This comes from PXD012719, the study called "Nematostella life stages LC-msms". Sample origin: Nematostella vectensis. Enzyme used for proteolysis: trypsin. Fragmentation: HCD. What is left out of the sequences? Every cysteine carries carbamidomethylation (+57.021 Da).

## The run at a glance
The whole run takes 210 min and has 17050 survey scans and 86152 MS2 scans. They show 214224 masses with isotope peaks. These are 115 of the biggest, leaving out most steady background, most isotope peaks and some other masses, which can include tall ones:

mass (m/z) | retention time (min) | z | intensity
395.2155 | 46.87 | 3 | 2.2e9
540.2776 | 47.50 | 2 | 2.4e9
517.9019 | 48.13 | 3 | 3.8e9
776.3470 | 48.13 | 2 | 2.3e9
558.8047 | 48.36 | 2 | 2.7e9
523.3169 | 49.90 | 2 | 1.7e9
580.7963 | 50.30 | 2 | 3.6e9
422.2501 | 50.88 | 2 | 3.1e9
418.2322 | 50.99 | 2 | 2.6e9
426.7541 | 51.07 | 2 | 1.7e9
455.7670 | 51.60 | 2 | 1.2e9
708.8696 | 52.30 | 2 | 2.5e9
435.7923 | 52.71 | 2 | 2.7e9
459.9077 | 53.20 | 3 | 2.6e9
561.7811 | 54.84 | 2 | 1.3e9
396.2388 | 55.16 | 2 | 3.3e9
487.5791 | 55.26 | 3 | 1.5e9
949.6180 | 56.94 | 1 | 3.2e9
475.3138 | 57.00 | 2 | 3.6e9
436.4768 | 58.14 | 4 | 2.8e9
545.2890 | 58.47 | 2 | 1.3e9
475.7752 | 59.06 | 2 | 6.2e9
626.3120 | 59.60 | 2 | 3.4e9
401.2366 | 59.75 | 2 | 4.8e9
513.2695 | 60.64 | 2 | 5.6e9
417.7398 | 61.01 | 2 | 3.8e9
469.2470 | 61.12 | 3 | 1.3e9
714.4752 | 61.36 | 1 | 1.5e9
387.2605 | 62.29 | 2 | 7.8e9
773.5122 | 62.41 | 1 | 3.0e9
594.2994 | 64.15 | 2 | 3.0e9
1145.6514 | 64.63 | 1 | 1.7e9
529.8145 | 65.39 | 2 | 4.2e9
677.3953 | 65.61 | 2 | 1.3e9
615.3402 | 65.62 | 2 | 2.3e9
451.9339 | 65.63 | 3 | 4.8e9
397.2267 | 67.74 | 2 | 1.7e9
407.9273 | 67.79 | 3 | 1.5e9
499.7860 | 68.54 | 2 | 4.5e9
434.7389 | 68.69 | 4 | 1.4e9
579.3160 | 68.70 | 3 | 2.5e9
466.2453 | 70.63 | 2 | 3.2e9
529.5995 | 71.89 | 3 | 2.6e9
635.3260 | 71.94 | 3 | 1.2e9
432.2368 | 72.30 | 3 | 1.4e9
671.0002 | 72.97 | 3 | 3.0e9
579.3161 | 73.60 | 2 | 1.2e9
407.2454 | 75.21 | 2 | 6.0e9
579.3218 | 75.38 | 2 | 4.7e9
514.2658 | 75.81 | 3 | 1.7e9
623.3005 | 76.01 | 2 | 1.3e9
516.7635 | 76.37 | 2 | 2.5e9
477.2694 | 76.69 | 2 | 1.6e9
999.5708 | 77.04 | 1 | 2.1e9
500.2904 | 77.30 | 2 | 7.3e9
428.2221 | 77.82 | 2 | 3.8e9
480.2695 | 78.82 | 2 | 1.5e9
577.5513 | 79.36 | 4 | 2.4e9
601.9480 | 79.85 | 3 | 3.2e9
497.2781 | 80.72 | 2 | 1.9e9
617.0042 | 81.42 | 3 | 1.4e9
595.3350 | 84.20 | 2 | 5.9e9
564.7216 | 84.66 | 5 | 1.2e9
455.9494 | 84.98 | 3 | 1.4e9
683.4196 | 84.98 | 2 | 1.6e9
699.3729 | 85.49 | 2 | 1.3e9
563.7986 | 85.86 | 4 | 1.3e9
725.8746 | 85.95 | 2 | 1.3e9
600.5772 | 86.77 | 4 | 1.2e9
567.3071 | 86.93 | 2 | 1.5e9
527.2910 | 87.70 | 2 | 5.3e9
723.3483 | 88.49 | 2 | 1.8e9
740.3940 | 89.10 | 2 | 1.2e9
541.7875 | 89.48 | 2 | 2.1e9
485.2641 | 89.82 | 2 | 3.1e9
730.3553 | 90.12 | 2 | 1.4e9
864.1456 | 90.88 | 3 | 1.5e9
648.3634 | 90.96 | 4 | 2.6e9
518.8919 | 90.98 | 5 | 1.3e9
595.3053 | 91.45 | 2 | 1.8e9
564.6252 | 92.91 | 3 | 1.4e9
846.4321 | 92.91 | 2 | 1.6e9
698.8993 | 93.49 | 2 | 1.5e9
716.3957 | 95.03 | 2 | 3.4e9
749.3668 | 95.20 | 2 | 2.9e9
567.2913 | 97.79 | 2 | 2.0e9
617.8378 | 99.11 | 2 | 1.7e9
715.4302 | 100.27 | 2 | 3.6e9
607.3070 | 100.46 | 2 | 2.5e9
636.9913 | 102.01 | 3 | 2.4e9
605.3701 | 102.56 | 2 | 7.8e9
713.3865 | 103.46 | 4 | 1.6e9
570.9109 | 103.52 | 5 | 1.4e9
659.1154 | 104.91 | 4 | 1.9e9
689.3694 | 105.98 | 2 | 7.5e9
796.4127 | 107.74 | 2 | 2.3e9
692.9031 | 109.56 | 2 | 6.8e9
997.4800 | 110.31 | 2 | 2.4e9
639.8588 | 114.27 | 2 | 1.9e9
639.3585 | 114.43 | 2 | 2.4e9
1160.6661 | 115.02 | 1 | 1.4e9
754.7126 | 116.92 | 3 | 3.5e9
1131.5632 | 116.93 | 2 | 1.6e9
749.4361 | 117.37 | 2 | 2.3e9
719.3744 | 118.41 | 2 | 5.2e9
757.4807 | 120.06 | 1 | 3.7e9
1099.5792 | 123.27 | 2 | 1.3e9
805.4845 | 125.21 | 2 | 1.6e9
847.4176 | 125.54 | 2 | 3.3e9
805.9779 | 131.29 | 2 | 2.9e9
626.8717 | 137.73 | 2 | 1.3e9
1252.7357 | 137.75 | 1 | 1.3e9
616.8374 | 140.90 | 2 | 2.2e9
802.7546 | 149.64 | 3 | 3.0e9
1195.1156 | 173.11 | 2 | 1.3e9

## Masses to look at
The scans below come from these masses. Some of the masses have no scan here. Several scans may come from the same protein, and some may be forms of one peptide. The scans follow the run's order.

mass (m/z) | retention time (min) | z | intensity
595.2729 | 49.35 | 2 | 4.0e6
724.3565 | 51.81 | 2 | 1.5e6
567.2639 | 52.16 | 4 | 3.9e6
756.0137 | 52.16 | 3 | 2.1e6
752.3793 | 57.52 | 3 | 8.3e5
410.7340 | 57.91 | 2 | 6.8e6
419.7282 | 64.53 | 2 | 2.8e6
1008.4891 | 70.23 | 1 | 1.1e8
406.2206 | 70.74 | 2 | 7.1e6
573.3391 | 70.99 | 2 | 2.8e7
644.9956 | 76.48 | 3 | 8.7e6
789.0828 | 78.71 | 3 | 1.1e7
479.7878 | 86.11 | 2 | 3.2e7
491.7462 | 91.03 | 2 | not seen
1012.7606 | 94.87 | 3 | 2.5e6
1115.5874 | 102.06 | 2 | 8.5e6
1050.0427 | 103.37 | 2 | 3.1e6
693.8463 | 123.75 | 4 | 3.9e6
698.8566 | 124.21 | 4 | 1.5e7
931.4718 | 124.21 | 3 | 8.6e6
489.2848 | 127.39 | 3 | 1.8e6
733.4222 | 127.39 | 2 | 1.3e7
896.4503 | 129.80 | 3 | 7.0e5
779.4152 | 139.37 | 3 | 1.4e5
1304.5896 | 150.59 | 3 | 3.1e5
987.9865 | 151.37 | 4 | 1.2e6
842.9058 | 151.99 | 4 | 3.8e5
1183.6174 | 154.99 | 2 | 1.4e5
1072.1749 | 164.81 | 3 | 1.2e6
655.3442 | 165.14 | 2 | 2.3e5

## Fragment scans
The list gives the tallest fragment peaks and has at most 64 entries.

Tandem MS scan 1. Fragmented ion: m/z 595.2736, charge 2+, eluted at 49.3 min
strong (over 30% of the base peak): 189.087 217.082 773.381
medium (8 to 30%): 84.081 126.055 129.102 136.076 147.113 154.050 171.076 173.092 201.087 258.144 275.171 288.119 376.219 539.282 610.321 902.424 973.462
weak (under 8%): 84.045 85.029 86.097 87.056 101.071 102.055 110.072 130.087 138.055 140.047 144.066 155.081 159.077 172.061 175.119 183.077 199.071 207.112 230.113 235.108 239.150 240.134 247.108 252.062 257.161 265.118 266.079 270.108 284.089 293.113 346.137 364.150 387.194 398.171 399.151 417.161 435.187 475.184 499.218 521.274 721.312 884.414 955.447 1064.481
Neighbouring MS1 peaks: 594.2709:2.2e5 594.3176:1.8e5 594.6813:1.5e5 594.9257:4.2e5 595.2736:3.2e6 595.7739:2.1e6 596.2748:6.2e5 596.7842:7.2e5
Candidate sequences:
1) SEAEYAYTQK - 99%
From: TIR domain-containing protein (NEMVEDRAFT_v1g128773, A7SRG5)
Annotated peaks: b2 217.082; a2 189.087; y6 773.381; y8 973.462; b3 288.119; y3 376.219; immonium Y 136.076; int(EA) 201.087; y5 610.321; y1-H2O 129.102; y4 539.282; y7 902.424; immonium K-NH3 84.081; y2-NH3 258.144; int(EA-CO) 173.092; y1 147.113; y2 275.171; immonium E 102.055; b4 417.161; int(AEY) 364.150; int(TQ) 230.113; immonium E-H2O 84.045; y1-NH3 130.087; y2-H2O 257.161; int(YA) 235.108; int(AEYA) 435.187; b3-H2O 270.108; b2-H2O 199.071; y7-H2O 884.414; y4-H2O 521.274; int(EA-H2O) 183.077; int(YA-CO) 207.112; immonium Q 101.071; y8-H2O 955.447; int(YT-H2O) 247.108; int(YT) 265.118; b4-H2O 399.151; y6++ 387.194; int(YAY) 398.171; int(EY) 293.113; int(YAYT) 499.218; int(AEY-H2O) 346.137

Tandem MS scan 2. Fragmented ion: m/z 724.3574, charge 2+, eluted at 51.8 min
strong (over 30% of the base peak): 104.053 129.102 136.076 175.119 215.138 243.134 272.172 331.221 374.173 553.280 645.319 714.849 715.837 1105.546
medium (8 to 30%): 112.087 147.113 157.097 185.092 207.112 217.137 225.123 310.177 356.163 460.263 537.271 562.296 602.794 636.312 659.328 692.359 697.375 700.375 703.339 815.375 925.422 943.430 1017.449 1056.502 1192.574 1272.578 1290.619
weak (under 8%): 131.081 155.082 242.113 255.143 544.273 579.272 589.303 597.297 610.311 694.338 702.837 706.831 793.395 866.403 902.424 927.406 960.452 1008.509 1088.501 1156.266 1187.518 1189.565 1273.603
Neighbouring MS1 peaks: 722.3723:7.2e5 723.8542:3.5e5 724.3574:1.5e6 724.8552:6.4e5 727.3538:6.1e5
Candidate sequences:
1) SAPSPTNTLSETSR - 95%
From: Uncharacterized protein (NEMVEDRAFT_v1g242212, A7S1K1)
Annotated peaks: y1 175.119; precursor-NH3++ 715.837; y10++ 553.280; y10 1105.546; y12++ 645.319; immonium R-NH3 112.087; y11 1192.574; y12-H2O++ 636.312; y6 692.359; y7 793.395; y10-NH3 1088.501; y10-H2O++ 544.273; y5 579.272; y9 1008.509; a2 131.081; b13 1273.603

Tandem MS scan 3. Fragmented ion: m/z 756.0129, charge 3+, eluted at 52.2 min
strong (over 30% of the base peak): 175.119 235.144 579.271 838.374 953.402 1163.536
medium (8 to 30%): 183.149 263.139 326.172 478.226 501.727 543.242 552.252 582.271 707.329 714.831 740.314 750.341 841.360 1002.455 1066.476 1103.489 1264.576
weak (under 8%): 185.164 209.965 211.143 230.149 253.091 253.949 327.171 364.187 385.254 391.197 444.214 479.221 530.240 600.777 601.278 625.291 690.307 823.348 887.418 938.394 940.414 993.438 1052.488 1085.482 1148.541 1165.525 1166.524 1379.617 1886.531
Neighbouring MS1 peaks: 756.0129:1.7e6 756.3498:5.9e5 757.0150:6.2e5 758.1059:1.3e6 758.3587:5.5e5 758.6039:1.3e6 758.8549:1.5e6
Candidate sequences:
1) YVTKEEHDTPLDMQTSTDR - 99%
From: 4Fe-4S ferredoxin-type domain-containing protein (NEMVEDRAFT_v1g111058, A7SAJ7)
Annotated peaks: a2 235.144; y10 1163.536; y8 953.402; y5 579.271; y7 838.374; y1 175.119; b2 263.139; y6 707.329; b8 1002.455; int(PLD) 326.172; y4 478.226; int(PL-CO) 183.149; b9++ 552.252; y10++ 582.271; y9 1066.476; b9 1103.489; b12++ 714.831; precursor-NH3+++ 750.341; b8++ 501.727; y11 1264.576; b9-H2O++ 543.242; y12++ 690.307; b9-H2O 1085.482; y17-H2O++ 993.438; int(PL) 211.143; y14++ 823.348; int(TK) 230.149; y12 1379.617; b7 887.418; b10++ M+1 601.278; b10++ 600.777; b7++ 444.214; b3 364.187; y3 391.197; int(HD) 253.091

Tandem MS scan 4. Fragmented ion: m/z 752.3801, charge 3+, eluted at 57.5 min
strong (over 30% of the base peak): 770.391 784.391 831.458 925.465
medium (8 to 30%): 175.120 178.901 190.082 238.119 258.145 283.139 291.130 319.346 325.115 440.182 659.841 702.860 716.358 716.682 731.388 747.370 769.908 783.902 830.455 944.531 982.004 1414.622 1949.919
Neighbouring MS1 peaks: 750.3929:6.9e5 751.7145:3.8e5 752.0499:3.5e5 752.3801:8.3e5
Candidate sequences: none found

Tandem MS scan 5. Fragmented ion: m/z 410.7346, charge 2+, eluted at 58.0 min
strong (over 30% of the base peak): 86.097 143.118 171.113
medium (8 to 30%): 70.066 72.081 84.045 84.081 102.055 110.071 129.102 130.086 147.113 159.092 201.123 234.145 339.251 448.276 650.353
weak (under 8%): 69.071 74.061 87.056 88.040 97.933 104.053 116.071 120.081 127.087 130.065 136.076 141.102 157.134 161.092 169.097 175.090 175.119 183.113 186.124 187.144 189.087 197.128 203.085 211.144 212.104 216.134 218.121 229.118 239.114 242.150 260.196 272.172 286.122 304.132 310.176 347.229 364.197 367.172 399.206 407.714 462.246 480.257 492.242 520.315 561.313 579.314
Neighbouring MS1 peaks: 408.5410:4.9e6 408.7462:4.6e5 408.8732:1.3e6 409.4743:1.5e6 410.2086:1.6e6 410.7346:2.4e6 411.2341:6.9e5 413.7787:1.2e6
Candidate sequences:
1) GLAMTLSK - 99%
From: 4Fe-4S ferredoxin-type domain-containing protein (NEMVEDRAFT_v1g111058, A7SAJ7)
Annotated peaks: a2 143.118; immonium L/I 86.097; b2 171.113; y1-H2O 129.102; int(LS) 201.123; immonium K-NH3 84.081; y1 147.113; y6 650.353; y2 234.145; y1-NH3 130.086; y4 448.276; immonium T 74.061; y5 579.314; int(AMT) 304.132; y3 347.229; b3 242.150; int(AMT-H2O) 286.122; int(AM-CO) 175.090; immonium M 104.053; int(AM) 203.085; int(LS-H2O) 183.113; y2-H2O 216.134

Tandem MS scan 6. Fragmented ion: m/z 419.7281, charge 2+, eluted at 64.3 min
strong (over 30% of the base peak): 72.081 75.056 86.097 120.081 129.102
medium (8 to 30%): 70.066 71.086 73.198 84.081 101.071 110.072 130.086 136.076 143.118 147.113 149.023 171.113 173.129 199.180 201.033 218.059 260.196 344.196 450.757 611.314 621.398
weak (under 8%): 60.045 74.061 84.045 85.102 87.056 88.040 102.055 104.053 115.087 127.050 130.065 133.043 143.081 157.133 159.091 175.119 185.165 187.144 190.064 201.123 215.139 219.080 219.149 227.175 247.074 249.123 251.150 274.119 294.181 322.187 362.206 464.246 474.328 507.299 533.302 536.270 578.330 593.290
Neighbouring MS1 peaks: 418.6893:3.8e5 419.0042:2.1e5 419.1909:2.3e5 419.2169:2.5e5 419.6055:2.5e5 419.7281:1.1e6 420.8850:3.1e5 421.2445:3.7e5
Candidate sequences:
1) GCFTIIK - 35%
2) another sequence or form - 65%
From: Tetraspanin (NEMVEDRAFT_v1g237037, A7S901), if the peptide is right
Annotated peaks: immonium L/I 86.097; immonium F 120.081; y1-H2O 129.102; y1 147.113; immonium K-NH3 84.081; y1-NH3 130.086; b2 218.059; y5 621.398; y2 260.196; int(FTI-H2O) 344.196; a2 190.064; y4 474.328; immonium T 74.061; int(FTI) 362.206; immonium C(cam) 133.043

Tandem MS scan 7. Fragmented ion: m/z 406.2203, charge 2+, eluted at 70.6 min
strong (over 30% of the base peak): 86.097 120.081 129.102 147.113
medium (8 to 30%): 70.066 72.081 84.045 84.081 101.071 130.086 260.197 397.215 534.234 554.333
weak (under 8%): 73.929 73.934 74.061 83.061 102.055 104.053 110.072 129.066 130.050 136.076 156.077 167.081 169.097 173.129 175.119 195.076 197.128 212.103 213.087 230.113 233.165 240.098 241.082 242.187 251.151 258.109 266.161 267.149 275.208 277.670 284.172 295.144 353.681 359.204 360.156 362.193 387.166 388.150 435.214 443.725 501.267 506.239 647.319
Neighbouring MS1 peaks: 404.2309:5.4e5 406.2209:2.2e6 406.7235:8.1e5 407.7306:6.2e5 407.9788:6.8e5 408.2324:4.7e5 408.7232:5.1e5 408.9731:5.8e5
Candidate sequences:
1) AGEFFIK - 40%
2) another sequence or form - 60%
From: lipoyl synthase (NEMVEDRAFT_v1g107253, A7S733), if the peptide is right
Annotated peaks: immonium F 120.081; immonium L/I 86.097; y1 147.113; y1-H2O 129.102; immonium K-NH3 84.081; y1-NH3 130.086; precursor-H2O++ 397.215; y2 260.197; immonium E-H2O 84.045; b5-H2O 534.234; y4 554.333; a2 101.071; b3-H2O 240.098; int(FF-CO) 267.149; int(FF) 295.144; b4-H2O 387.166; immonium E 102.055; b2 129.066; y6-NH3++ 362.193; y2-H2O 242.187; a3 230.113; y4++ 277.670; b3 258.109; b6-H2O 647.319

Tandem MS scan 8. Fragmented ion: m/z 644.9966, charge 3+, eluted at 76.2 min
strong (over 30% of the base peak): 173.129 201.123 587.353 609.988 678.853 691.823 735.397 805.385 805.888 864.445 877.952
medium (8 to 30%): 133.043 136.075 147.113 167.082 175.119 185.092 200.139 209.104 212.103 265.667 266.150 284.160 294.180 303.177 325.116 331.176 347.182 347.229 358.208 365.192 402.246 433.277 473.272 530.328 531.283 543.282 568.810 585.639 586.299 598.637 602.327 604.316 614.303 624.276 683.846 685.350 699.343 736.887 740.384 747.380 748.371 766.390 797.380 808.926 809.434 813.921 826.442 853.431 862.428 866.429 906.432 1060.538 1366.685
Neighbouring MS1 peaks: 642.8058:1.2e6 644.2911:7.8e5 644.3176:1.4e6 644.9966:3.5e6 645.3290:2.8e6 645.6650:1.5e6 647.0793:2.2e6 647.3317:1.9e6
Candidate sequences:
1) TVAESGLDVYAHNVETVK selected as M+1 - 70%
2) another sequence or form - 30%
From: lipoyl synthase (NEMVEDRAFT_v1g107253, A7S733), if the peptide is right
Annotated peaks: a2 173.129; b2 201.123; y1 147.113; y16++ 866.429; y9 1060.538; immonium Y 136.075; y7 826.442; y14++ 766.390; y3 347.229

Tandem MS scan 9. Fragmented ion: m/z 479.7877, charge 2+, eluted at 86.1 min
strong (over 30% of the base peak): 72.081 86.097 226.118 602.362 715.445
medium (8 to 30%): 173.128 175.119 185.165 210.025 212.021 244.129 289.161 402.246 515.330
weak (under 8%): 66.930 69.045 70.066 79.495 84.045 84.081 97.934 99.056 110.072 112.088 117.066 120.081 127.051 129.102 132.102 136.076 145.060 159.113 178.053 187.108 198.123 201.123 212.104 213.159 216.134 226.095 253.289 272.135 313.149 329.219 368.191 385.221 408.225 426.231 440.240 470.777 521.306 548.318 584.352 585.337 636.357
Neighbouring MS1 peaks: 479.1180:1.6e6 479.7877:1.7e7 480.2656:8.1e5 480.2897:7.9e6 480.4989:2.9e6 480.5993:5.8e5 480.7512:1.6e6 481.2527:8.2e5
Candidate sequences: no confident match

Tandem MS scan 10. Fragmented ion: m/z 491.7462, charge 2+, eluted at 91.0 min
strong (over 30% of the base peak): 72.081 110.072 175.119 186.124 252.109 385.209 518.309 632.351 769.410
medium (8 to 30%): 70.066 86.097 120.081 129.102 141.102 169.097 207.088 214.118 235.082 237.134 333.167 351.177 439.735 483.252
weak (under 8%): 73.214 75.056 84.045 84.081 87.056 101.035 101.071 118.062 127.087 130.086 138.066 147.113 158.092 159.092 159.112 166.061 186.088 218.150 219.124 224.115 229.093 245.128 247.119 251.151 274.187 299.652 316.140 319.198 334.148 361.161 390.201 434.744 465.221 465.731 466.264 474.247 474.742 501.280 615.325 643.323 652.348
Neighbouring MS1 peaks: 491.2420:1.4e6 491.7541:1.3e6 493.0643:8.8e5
Candidate sequences: unknown

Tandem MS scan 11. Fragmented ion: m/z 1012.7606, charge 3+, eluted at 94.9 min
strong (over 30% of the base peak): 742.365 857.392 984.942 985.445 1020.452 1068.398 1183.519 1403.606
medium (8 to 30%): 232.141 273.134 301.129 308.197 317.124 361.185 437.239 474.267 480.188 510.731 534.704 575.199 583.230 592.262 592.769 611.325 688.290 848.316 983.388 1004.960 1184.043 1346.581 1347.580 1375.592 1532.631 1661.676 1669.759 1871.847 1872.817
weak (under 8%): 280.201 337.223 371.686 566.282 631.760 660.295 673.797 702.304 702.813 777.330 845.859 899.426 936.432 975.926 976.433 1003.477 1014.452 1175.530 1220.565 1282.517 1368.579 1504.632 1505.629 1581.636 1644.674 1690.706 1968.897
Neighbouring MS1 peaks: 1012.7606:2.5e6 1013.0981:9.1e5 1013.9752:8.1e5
Candidate sequences:
1) HYGGCLCYGPPIEEGYYYDMHLEGR - 99%
From: threonine--tRNA ligase (NEMVEDRAFT_v1g219591, A7SYN6)
Annotated peaks: b9 1068.398; y8 1020.452; y9 1183.519; y16++ M+1 985.445; y11 1403.606; y6 742.365; y16++ 984.942; y7 857.392; y2 232.141; b7 848.316; y13 1661.676; b2 301.129; y12 1532.631; y5 611.325; y4 474.267; b6 688.290; y3 361.185; y15 1871.847; b10++ 583.230; b9++ 534.704; b12 1375.592; y10 M+1 1347.580; a2 273.134; int(PPI) 308.197; y10 1346.581; y9++ M+1 592.769; int(PPIE) 437.239; y9++ 592.262; b5 575.199; y8++ 510.731; y10++ 673.797; int(PPIEE) 566.282; y16-NH3++ 976.433; y16 1968.897; b11++ 631.760; y23++ 1368.579; b13 M+1 1505.629; b13 1504.632; b15 1690.706; b15++ 845.859; y13-NH3 1644.674; y11++ 702.304; a6 660.295; y6++ 371.686; y16-H2O++ 975.926

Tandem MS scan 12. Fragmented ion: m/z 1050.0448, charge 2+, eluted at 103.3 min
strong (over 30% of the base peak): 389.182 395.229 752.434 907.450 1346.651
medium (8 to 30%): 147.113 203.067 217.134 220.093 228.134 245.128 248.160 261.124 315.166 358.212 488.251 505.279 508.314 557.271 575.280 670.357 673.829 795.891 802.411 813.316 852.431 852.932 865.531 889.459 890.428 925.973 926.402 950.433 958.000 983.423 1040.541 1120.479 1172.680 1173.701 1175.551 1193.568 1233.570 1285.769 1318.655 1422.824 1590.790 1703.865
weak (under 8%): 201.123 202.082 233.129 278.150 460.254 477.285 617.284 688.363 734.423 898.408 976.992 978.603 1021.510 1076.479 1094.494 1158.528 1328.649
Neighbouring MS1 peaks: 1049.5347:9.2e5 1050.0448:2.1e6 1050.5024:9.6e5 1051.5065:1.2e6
Candidate sequences:
1) GPSSESMHLGHLIPFIFTK selected as M+1 - 99%
From: Tryptophan--tRNA ligase, cytoplasmic (NEMVEDRAFT_v1g217048, A7ST23)
Annotated peaks: y6 752.434; b13 1346.651; y3 395.229; int(PF) 245.128; b12 1233.570; b9 926.402; y2 248.160; int(IPF) 358.212; y10 1172.680; b8 813.316; b15++ 795.891; precursor-H2O++ 1040.541; y4 508.314; b13++ 673.829; b16 1703.865; y12 1422.824; y1 147.113; b11 1120.479; b16++ M+1 852.932; b10 983.423; y11 1285.769; b17++ 925.973; int(PF-CO) 217.134; a13 1318.655; int(PFIF) 505.279; b16++ 852.431; a9 898.408; b12++ 617.284; y6-H2O 734.423; b13-H2O 1328.649; y8 978.603

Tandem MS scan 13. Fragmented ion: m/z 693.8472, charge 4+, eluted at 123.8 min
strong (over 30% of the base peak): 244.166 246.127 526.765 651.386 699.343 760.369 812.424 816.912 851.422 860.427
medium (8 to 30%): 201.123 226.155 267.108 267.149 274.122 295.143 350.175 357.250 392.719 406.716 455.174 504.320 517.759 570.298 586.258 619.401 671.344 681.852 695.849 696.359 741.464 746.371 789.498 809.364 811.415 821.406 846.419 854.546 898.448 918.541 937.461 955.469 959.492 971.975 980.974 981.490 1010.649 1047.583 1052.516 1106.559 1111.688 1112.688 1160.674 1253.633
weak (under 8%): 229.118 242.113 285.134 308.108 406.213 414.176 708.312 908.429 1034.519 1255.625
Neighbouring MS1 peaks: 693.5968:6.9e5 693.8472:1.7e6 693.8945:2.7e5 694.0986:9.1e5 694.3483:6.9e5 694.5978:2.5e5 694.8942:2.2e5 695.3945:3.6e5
Candidate sequences:
1) IGRDQELFFFHELSPGSCFFLPK selected as M+1 - 99%
From: threonine--tRNA ligase (NEMVEDRAFT_v1g219591, A7SYN6)
Annotated peaks: y2 244.166; b12++ 760.369; b14++ 860.427; b14-H2O++ 851.422; b6 699.343; y9++ 526.765; b13++ 816.912; y5 651.386; b7 812.424; b10 1253.633; b11++ 695.849; y6 811.415; y8 955.469; y2-H2O 226.155; y9 1052.516; y4 504.320; y3 357.250; b8 959.492; int(LS) 201.123; y7 898.448; b16++ 937.461; b9 1106.559; int(CFF) 455.174; y9-H2O++ 517.759; b17-H2O++ 971.975; a6 671.344; b7++ 406.716; int(HE) 267.108; b5 570.298; b6++ 350.175; b17++ 980.974; int(FF) 295.143; int(FF-CO) 267.149; int(FHE) 414.176; int(SPG) 242.113; int(CF) 308.108; int(FH) 285.134; y6++ 406.213; y9-H2O 1034.519

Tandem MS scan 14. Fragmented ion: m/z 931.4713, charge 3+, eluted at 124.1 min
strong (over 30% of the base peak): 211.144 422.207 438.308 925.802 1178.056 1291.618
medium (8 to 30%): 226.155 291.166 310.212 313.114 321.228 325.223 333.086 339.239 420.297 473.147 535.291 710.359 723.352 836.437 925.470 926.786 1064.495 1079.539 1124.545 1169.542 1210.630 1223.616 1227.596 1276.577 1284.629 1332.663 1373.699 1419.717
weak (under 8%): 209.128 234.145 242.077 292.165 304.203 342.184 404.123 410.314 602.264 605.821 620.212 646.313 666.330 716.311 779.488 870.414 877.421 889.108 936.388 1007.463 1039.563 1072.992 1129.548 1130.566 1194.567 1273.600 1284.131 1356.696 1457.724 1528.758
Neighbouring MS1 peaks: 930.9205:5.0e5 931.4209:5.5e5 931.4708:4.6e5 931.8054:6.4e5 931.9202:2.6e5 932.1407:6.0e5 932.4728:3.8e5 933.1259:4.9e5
Candidate sequences:
1) KPIVPLMMENGYKPDGWLGMIMGSK - 99%
From: TIR domain-containing protein (NEMVEDRAFT_v1g128773, A7SRG5)
Annotated peaks: y12 1291.618; y21++ 1178.056; b4 438.308; b4-NH3++ 211.144; precursor-NH3+++ 925.802; y4 422.207; y10 1079.539; b3-H2O 321.228; b12 1373.699; int(PIV) 310.212; b2 226.155; y3 291.166; y7 723.352; b3 339.239; y22++ 1227.596; precursor-H2O+++ 925.470; y8 836.437; y24++ 1332.663; y23++ M+1 1284.629; y21-NH3++ 1169.542; y5 535.291; y13++ 710.359; y13 1419.717; b4-H2O 420.297; b11 1210.630; y19++ 1072.992; int(PLM) 342.184; y23++ 1284.131; int(PLMME) 602.264; b2-NH3 209.128; y11 1194.567; a4 410.314; y12++ 646.313; y2 234.145; int(YK) 292.165; b7 779.488; b9 1039.563; b11++ 605.821; y12-H2O 1273.600; y6 666.330; y16++ 877.421; y18++ 1007.463; int(PLMMEN) 716.311

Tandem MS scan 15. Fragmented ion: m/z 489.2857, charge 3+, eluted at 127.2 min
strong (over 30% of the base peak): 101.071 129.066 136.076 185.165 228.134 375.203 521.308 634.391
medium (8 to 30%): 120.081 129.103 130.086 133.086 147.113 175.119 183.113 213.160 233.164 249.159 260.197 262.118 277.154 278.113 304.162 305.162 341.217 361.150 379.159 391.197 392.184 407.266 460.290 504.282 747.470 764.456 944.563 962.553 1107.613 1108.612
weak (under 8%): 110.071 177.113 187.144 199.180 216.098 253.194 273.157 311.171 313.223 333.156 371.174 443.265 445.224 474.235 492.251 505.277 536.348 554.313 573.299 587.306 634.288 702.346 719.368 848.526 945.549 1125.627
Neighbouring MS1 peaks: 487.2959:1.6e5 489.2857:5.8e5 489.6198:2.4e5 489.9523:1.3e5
Candidate sequences:
1) GAVIYNTLINFIK - 99%
From: threonine--tRNA ligase (NEMVEDRAFT_v1g219591, A7SYN6)
Annotated peaks: immonium Y 136.076; y5 634.391; b3 228.134; int(VI-CO) 185.165; a2 101.071; int(INF) 375.203; y4 521.308; b2 129.066; int(IY-CO) 249.159; y1 147.113; int(VI) 213.160; immonium F 120.081; y2 260.197; y3 407.266; y1-H2O 129.103; y6 747.470; b4 341.217; y8-H2O 944.563; b5 504.282; y1-NH3 130.086; int(YN) 278.113; y9-NH3 1108.612; int(NF) 262.118; int(IY) 277.154; int(YNT) 379.159; int(YNT-H2O) 361.150; int(IYN) 391.197; y9-H2O 1107.613; int(NT) 216.098; y9 1125.627; y7 848.526; b9 945.549; b7-NH3 702.346; b7 719.368; y9-H2O++ 554.313; a4 313.223

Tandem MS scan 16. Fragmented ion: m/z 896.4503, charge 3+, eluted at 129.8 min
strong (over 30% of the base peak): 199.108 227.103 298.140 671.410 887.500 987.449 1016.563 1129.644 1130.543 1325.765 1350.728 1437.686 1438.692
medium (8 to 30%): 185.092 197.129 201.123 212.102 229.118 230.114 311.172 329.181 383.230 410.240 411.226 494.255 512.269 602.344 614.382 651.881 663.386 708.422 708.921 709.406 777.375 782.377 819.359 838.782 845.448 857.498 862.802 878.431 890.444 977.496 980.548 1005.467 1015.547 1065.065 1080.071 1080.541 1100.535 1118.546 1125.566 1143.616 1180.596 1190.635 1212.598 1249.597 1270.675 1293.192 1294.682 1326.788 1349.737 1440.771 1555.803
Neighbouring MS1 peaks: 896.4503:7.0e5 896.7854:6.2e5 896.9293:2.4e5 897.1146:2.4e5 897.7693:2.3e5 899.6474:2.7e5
Candidate sequences:
1) QTVVTCGSDALDDPVLEAIEEAVKK - 90%
From: Uncharacterized protein (NEMVEDRAFT_v1g242212, A7S1K1)
Annotated peaks: y12 1325.765; y21++ 1130.543; y10 1129.644; y9 1016.563; b3-H2O 311.172; b3 329.181; b4-NH3 411.226; b2 230.114; y12++ 663.386; precursor-H2O+++ 890.444; y13 1440.771; b2-H2O 212.102; b5-NH3 512.269; y14 1555.803; b4-H2O 410.240

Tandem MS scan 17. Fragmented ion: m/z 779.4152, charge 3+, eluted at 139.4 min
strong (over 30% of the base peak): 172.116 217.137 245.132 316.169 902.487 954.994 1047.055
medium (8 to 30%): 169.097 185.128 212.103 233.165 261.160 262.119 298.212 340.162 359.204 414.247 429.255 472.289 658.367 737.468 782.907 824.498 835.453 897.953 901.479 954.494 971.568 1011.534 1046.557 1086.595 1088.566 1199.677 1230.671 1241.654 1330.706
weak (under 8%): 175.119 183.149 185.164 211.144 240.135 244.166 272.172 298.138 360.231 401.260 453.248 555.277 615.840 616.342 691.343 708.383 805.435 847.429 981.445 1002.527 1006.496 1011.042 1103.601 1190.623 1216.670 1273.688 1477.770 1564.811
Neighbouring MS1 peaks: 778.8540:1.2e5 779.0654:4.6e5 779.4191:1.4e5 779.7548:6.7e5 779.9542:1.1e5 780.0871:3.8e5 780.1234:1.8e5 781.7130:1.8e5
Candidate sequences:
1) MIAILTESFGGKWPFWLSPR - 99%
From: threonine--tRNA ligase (NEMVEDRAFT_v1g219591, A7SYN6)
Annotated peaks: a2 217.137; y7 902.487; y18++ M+1 1047.055; b3 316.169; b2 245.132; y16++ M+1 954.994; y18++ 1046.557; y8 1088.566; y16++ 954.494; y15++ 897.953; int(FGG) 262.119; y3 359.204; y11 1330.706; y5 658.367; b4 429.255; y13++ 782.907; int(IA) 185.128; int(IAI) 298.212; y4 472.289; y13 1564.811; y2 272.172; a4 401.260; y10 1273.688; y17++ 1011.042; y6 805.435; y12 1477.770; y14++ 847.429; y9 1216.670; y17-NH3++ 1002.527; y1 175.119

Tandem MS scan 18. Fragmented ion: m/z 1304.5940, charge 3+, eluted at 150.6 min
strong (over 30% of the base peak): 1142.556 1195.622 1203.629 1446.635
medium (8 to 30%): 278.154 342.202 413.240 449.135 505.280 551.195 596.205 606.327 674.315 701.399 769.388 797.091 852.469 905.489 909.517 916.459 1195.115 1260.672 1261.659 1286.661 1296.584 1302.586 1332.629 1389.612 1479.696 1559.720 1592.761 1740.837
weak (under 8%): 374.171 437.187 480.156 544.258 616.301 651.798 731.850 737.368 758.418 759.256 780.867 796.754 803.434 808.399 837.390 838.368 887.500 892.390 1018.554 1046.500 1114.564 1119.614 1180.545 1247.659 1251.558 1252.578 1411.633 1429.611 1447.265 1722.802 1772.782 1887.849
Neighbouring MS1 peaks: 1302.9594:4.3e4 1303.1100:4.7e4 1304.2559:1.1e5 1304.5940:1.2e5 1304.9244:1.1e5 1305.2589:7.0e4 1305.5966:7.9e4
Candidate sequences:
1) DIIACGFDPNKTFIFSDMDYIGSCPEFYTNIMK selected as M+2 - 99%
From: Tryptophan--tRNA ligase, cytoplasmic (NEMVEDRAFT_v1g217048, A7ST23)
Annotated peaks: y12 1446.635; y9 1142.556; b13 1479.696; y13 1559.720; y5 606.327; b14 1592.761; y11 1389.612; y10 1302.586; y6 769.388; int(SDMD) 449.135; y2 278.154; int(PNKTFI) 701.399; y4 505.280; b3 342.202; b4 413.240; y7 916.459; b12 1332.629; b8 892.390; y12-NH3 1429.611; b11++ 616.301; int(PEF) 374.171; y14 1722.802; y10++ 651.798; int(CGFD) 480.156; b22-NH3++ 1252.578

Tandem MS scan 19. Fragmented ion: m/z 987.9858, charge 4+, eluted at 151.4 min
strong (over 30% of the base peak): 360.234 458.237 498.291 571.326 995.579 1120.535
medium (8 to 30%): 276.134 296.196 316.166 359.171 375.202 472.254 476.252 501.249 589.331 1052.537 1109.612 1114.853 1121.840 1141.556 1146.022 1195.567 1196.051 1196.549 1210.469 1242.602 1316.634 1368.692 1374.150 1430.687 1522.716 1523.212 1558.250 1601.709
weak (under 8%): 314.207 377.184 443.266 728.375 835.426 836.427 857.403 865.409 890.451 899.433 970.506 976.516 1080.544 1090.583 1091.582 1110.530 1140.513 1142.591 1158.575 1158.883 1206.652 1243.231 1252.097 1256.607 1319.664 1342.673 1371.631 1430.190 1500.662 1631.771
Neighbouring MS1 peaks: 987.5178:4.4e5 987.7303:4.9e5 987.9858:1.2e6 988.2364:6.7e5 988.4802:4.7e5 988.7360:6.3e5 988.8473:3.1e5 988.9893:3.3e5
Candidate sequences:
1) VFQTLPFAGQNLELVAMLMDKTEDDELNYFDKGR selected as M+1 - 98%
From: Cystatin domain-containing protein (NEMVEDRAFT_v1g188037, A7SC06)
Annotated peaks: y29+++ 1120.535; y3 360.234; b5-H2O 571.326; b4-H2O 458.237; y27++ 1558.250; y9 1141.556; int(FQ) 276.134; y26++ M+1 1523.212; b4 476.252; int(FQT-H2O) 359.171; y24++ M+1 1430.687; b5 589.331; y22++ 1316.634; y19++ 1146.022; int(PFA) 316.166; y26++ 1522.716; y13 1601.709; y20++ 1195.567; b3 375.202; int(PFAGQ) 501.249; y28++ 1631.771; y10 1256.607; y24++ 1430.190; int(FQT) 377.184; y21++ 1252.097; y7 899.433; y12 1500.662; y11 1371.631; y14++ 865.409

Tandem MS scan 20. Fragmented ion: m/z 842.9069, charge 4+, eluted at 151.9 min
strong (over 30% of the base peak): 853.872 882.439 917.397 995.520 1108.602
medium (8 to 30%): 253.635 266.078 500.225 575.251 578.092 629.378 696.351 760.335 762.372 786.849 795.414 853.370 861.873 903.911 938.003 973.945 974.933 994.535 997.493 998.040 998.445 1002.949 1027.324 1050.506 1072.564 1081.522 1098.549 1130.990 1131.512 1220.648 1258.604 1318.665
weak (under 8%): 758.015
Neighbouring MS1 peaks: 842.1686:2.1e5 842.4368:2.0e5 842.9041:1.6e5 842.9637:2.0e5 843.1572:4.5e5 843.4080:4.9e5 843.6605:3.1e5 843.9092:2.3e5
Candidate sequences:
1) RFQQDDAHIFCTADQIGQEIISCLDFLK - 90%
From: threonine--tRNA ligase (NEMVEDRAFT_v1g219591, A7SYN6)
Annotated peaks: b15++ 917.397; y8 995.520; y7 882.439; y9 1108.602; b16++ 973.945; b10 1258.604; b8 998.445; y6 795.414; b13-H2O++ 786.849; b19++ 1130.990; b14++ 853.370; b12++ 760.335

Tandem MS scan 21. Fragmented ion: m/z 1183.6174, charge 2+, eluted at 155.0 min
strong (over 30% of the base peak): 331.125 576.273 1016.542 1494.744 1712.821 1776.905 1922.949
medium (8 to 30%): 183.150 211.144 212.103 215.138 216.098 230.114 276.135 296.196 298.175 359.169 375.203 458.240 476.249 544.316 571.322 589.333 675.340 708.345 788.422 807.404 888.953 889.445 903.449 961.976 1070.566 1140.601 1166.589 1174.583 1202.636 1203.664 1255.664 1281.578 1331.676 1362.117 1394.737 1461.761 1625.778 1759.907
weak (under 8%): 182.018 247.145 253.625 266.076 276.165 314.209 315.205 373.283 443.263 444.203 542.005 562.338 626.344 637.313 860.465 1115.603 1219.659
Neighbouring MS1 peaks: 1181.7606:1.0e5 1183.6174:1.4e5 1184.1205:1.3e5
Candidate sequences:
1) VFQTLPFAGQNLELVAMLMDK selected as M+1 - 90%
From: Cystatin domain-containing protein (NEMVEDRAFT_v1g188037, A7SC06)
Annotated peaks: y16 1776.905; b4-H2O 458.240; b5-H2O 571.322; y13 1461.761; b3 375.203; b4 476.249; y6 708.345; y16++ 888.953; b5 589.333; int(FAG) 276.135; precursor-NH3++ 1174.583; y16-NH3 1759.907; y7 807.404; b2 247.145; y5 637.313

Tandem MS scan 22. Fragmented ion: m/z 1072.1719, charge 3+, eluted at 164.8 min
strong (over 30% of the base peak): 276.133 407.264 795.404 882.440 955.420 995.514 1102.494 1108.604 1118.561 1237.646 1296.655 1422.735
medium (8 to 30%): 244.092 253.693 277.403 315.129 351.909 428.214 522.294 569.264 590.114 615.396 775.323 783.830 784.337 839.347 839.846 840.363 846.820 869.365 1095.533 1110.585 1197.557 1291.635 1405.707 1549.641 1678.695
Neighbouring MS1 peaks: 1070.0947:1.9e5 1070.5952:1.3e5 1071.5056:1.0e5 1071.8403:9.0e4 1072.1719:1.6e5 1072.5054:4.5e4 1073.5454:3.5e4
Candidate sequences:
1) FQQDDAHIFCTADQIGQEIISCLDFLK selected as M+2 - 95%
From: threonine--tRNA ligase (NEMVEDRAFT_v1g219591, A7SYN6)
Annotated peaks: y7 882.440; y12 1422.735; y8 995.514; y9 1108.604; y10 1237.646; y6 795.404; b2 276.133; b8 955.420; y3 407.264; b9 1102.494; int(ADQI) 428.214; y12-NH3 1405.707; int(ADQ) 315.129; b14++ M+1 839.846; y4 522.294; b13++ 775.323; b14++ 839.347; b13 1549.641; int(QD) 244.092

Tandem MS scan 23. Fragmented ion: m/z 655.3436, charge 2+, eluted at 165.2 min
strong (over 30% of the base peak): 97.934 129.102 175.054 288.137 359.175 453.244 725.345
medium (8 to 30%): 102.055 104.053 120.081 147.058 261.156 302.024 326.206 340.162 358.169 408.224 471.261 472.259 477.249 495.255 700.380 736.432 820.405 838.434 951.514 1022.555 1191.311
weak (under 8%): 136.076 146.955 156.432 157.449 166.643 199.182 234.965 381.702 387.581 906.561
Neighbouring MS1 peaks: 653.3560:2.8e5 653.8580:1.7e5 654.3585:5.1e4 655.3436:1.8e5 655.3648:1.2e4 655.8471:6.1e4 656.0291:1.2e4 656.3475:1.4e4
Candidate sequences:
1) (+43.01)-MIAILTESFGGK - 90%
From: threonine--tRNA ligase (NEMVEDRAFT_v1g219591, A7SYN6)
Annotated peaks: b3 359.175; b2 288.137; b1 175.054; y7 725.345; y1-H2O 129.102; y8 838.434; y9 951.514; y10 1022.555; y4 408.224; y3 261.156; b4 472.259; y5 495.255; immonium E 102.055; y5-H2O 477.249; a1 147.058; immonium M 104.053; immonium F 120.081

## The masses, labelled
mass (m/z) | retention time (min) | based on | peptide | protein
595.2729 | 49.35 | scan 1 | SEAEYAYTQK | TIR domain-containing protein (A7SRG5)
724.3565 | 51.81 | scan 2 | SAPSPTNTLSETSR | Uncharacterized protein (A7S1K1)
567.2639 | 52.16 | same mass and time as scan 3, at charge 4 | YVTKEEHDTPLDMQTSTDR | 4Fe-4S ferredoxin-type domain-containing protein (A7SAJ7)
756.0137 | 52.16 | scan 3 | YVTKEEHDTPLDMQTSTDR | 4Fe-4S ferredoxin-type domain-containing protein (A7SAJ7)
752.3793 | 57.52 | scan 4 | unlabelled | -
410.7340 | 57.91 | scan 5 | GLAMTLSK | 4Fe-4S ferredoxin-type domain-containing protein (A7SAJ7)
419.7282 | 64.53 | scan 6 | GCFTIIK (only a guess) | Tetraspanin (A7S901), if the peptide is right
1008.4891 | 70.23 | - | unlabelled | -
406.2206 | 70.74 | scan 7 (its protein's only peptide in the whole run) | AGEFFIK (only a guess) | lipoyl synthase (A7S733), if the peptide is right (rests on one peptide)
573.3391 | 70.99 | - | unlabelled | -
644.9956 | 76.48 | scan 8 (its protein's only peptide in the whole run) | TVAESGLDVYAHNVETVK selected as M+1 (uncertain) | lipoyl synthase (A7S733), if the peptide is right (rests on one peptide)
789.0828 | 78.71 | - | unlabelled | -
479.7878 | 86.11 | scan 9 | unlabelled | -
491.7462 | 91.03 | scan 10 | unlabelled | -
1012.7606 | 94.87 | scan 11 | HYGGCLCYGPPIEEGYYYDMHLEGR | threonine--tRNA ligase (A7SYN6)
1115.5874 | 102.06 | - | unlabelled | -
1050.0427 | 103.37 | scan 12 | GPSSESMHLGHLIPFIFTK selected as M+1 | Tryptophan--tRNA ligase, cytoplasmic (A7ST23)
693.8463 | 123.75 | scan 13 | IGRDQELFFFHELSPGSCFFLPK selected as M+1 | threonine--tRNA ligase (A7SYN6)
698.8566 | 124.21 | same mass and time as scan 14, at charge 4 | KPIVPLMMENGYKPDGWLGMIMGSK | TIR domain-containing protein (A7SRG5)
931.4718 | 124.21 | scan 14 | KPIVPLMMENGYKPDGWLGMIMGSK | TIR domain-containing protein (A7SRG5)
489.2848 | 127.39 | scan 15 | GAVIYNTLINFIK | threonine--tRNA ligase (A7SYN6)
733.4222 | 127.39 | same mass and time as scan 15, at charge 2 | GAVIYNTLINFIK | threonine--tRNA ligase (A7SYN6)
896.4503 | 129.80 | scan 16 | QTVVTCGSDALDDPVLEAIEEAVKK | Uncharacterized protein (A7S1K1)
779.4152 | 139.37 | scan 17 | MIAILTESFGGKWPFWLSPR | threonine--tRNA ligase (A7SYN6)
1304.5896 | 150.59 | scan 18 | DIIACGFDPNKTFIFSDMDYIGSCPEFYTNIMK selected as M+2 | Tryptophan--tRNA ligase, cytoplasmic (A7ST23)
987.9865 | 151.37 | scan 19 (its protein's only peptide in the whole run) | VFQTLPFAGQNLELVAMLMDKTEDDELNYFDKGR selected as M+1 | Cystatin domain-containing protein (A7SC06) (rests on one peptide)
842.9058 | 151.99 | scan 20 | RFQQDDAHIFCTADQIGQEIISCLDFLK | threonine--tRNA ligase (A7SYN6)
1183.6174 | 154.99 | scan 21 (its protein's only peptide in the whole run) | VFQTLPFAGQNLELVAMLMDK selected as M+1 | Cystatin domain-containing protein (A7SC06) (rests on one peptide)
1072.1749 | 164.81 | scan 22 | FQQDDAHIFCTADQIGQEIISCLDFLK selected as M+2 | threonine--tRNA ligase (A7SYN6)
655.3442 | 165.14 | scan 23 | (+43.01)-MIAILTESFGGK | threonine--tRNA ligase (A7SYN6)

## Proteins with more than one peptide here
- Scans 1 and 14: 2 peptides of TIR domain-containing protein (NEMVEDRAFT_v1g128773, A7SRG5). These scans cover residues 35-69 of its 75 residues.
- Scans 2 and 16: 2 peptides of Uncharacterized protein (NEMVEDRAFT_v1g242212, A7S1K1). These scans cover residues 552-576 and 1199-1212 of its 1350 residues.
- Scans 3 and 5: 2 peptides of 4Fe-4S ferredoxin-type domain-containing protein (NEMVEDRAFT_v1g111058, A7SAJ7). These scans cover residues 8-26 and 39-46 of its 182 residues.
- Scans 11, 13, 15, 17, 20, 22 and 23: 7 peptides of threonine--tRNA ligase (NEMVEDRAFT_v1g219591, A7SYN6). These scans cover residues 4-28, 162-197, 293-320 and 436-455 of its 559 residues.
- Scans 12 and 18: 2 peptides of Tryptophan--tRNA ligase, cytoplasmic (NEMVEDRAFT_v1g217048, A7ST23). These scans cover residues 87-105 and 146-178 of its 399 residues.
- Scans 19 and 21: 2 peptides of Cystatin domain-containing protein (NEMVEDRAFT_v1g188037, A7SC06). These scans cover residues 69-102 of its 103 residues.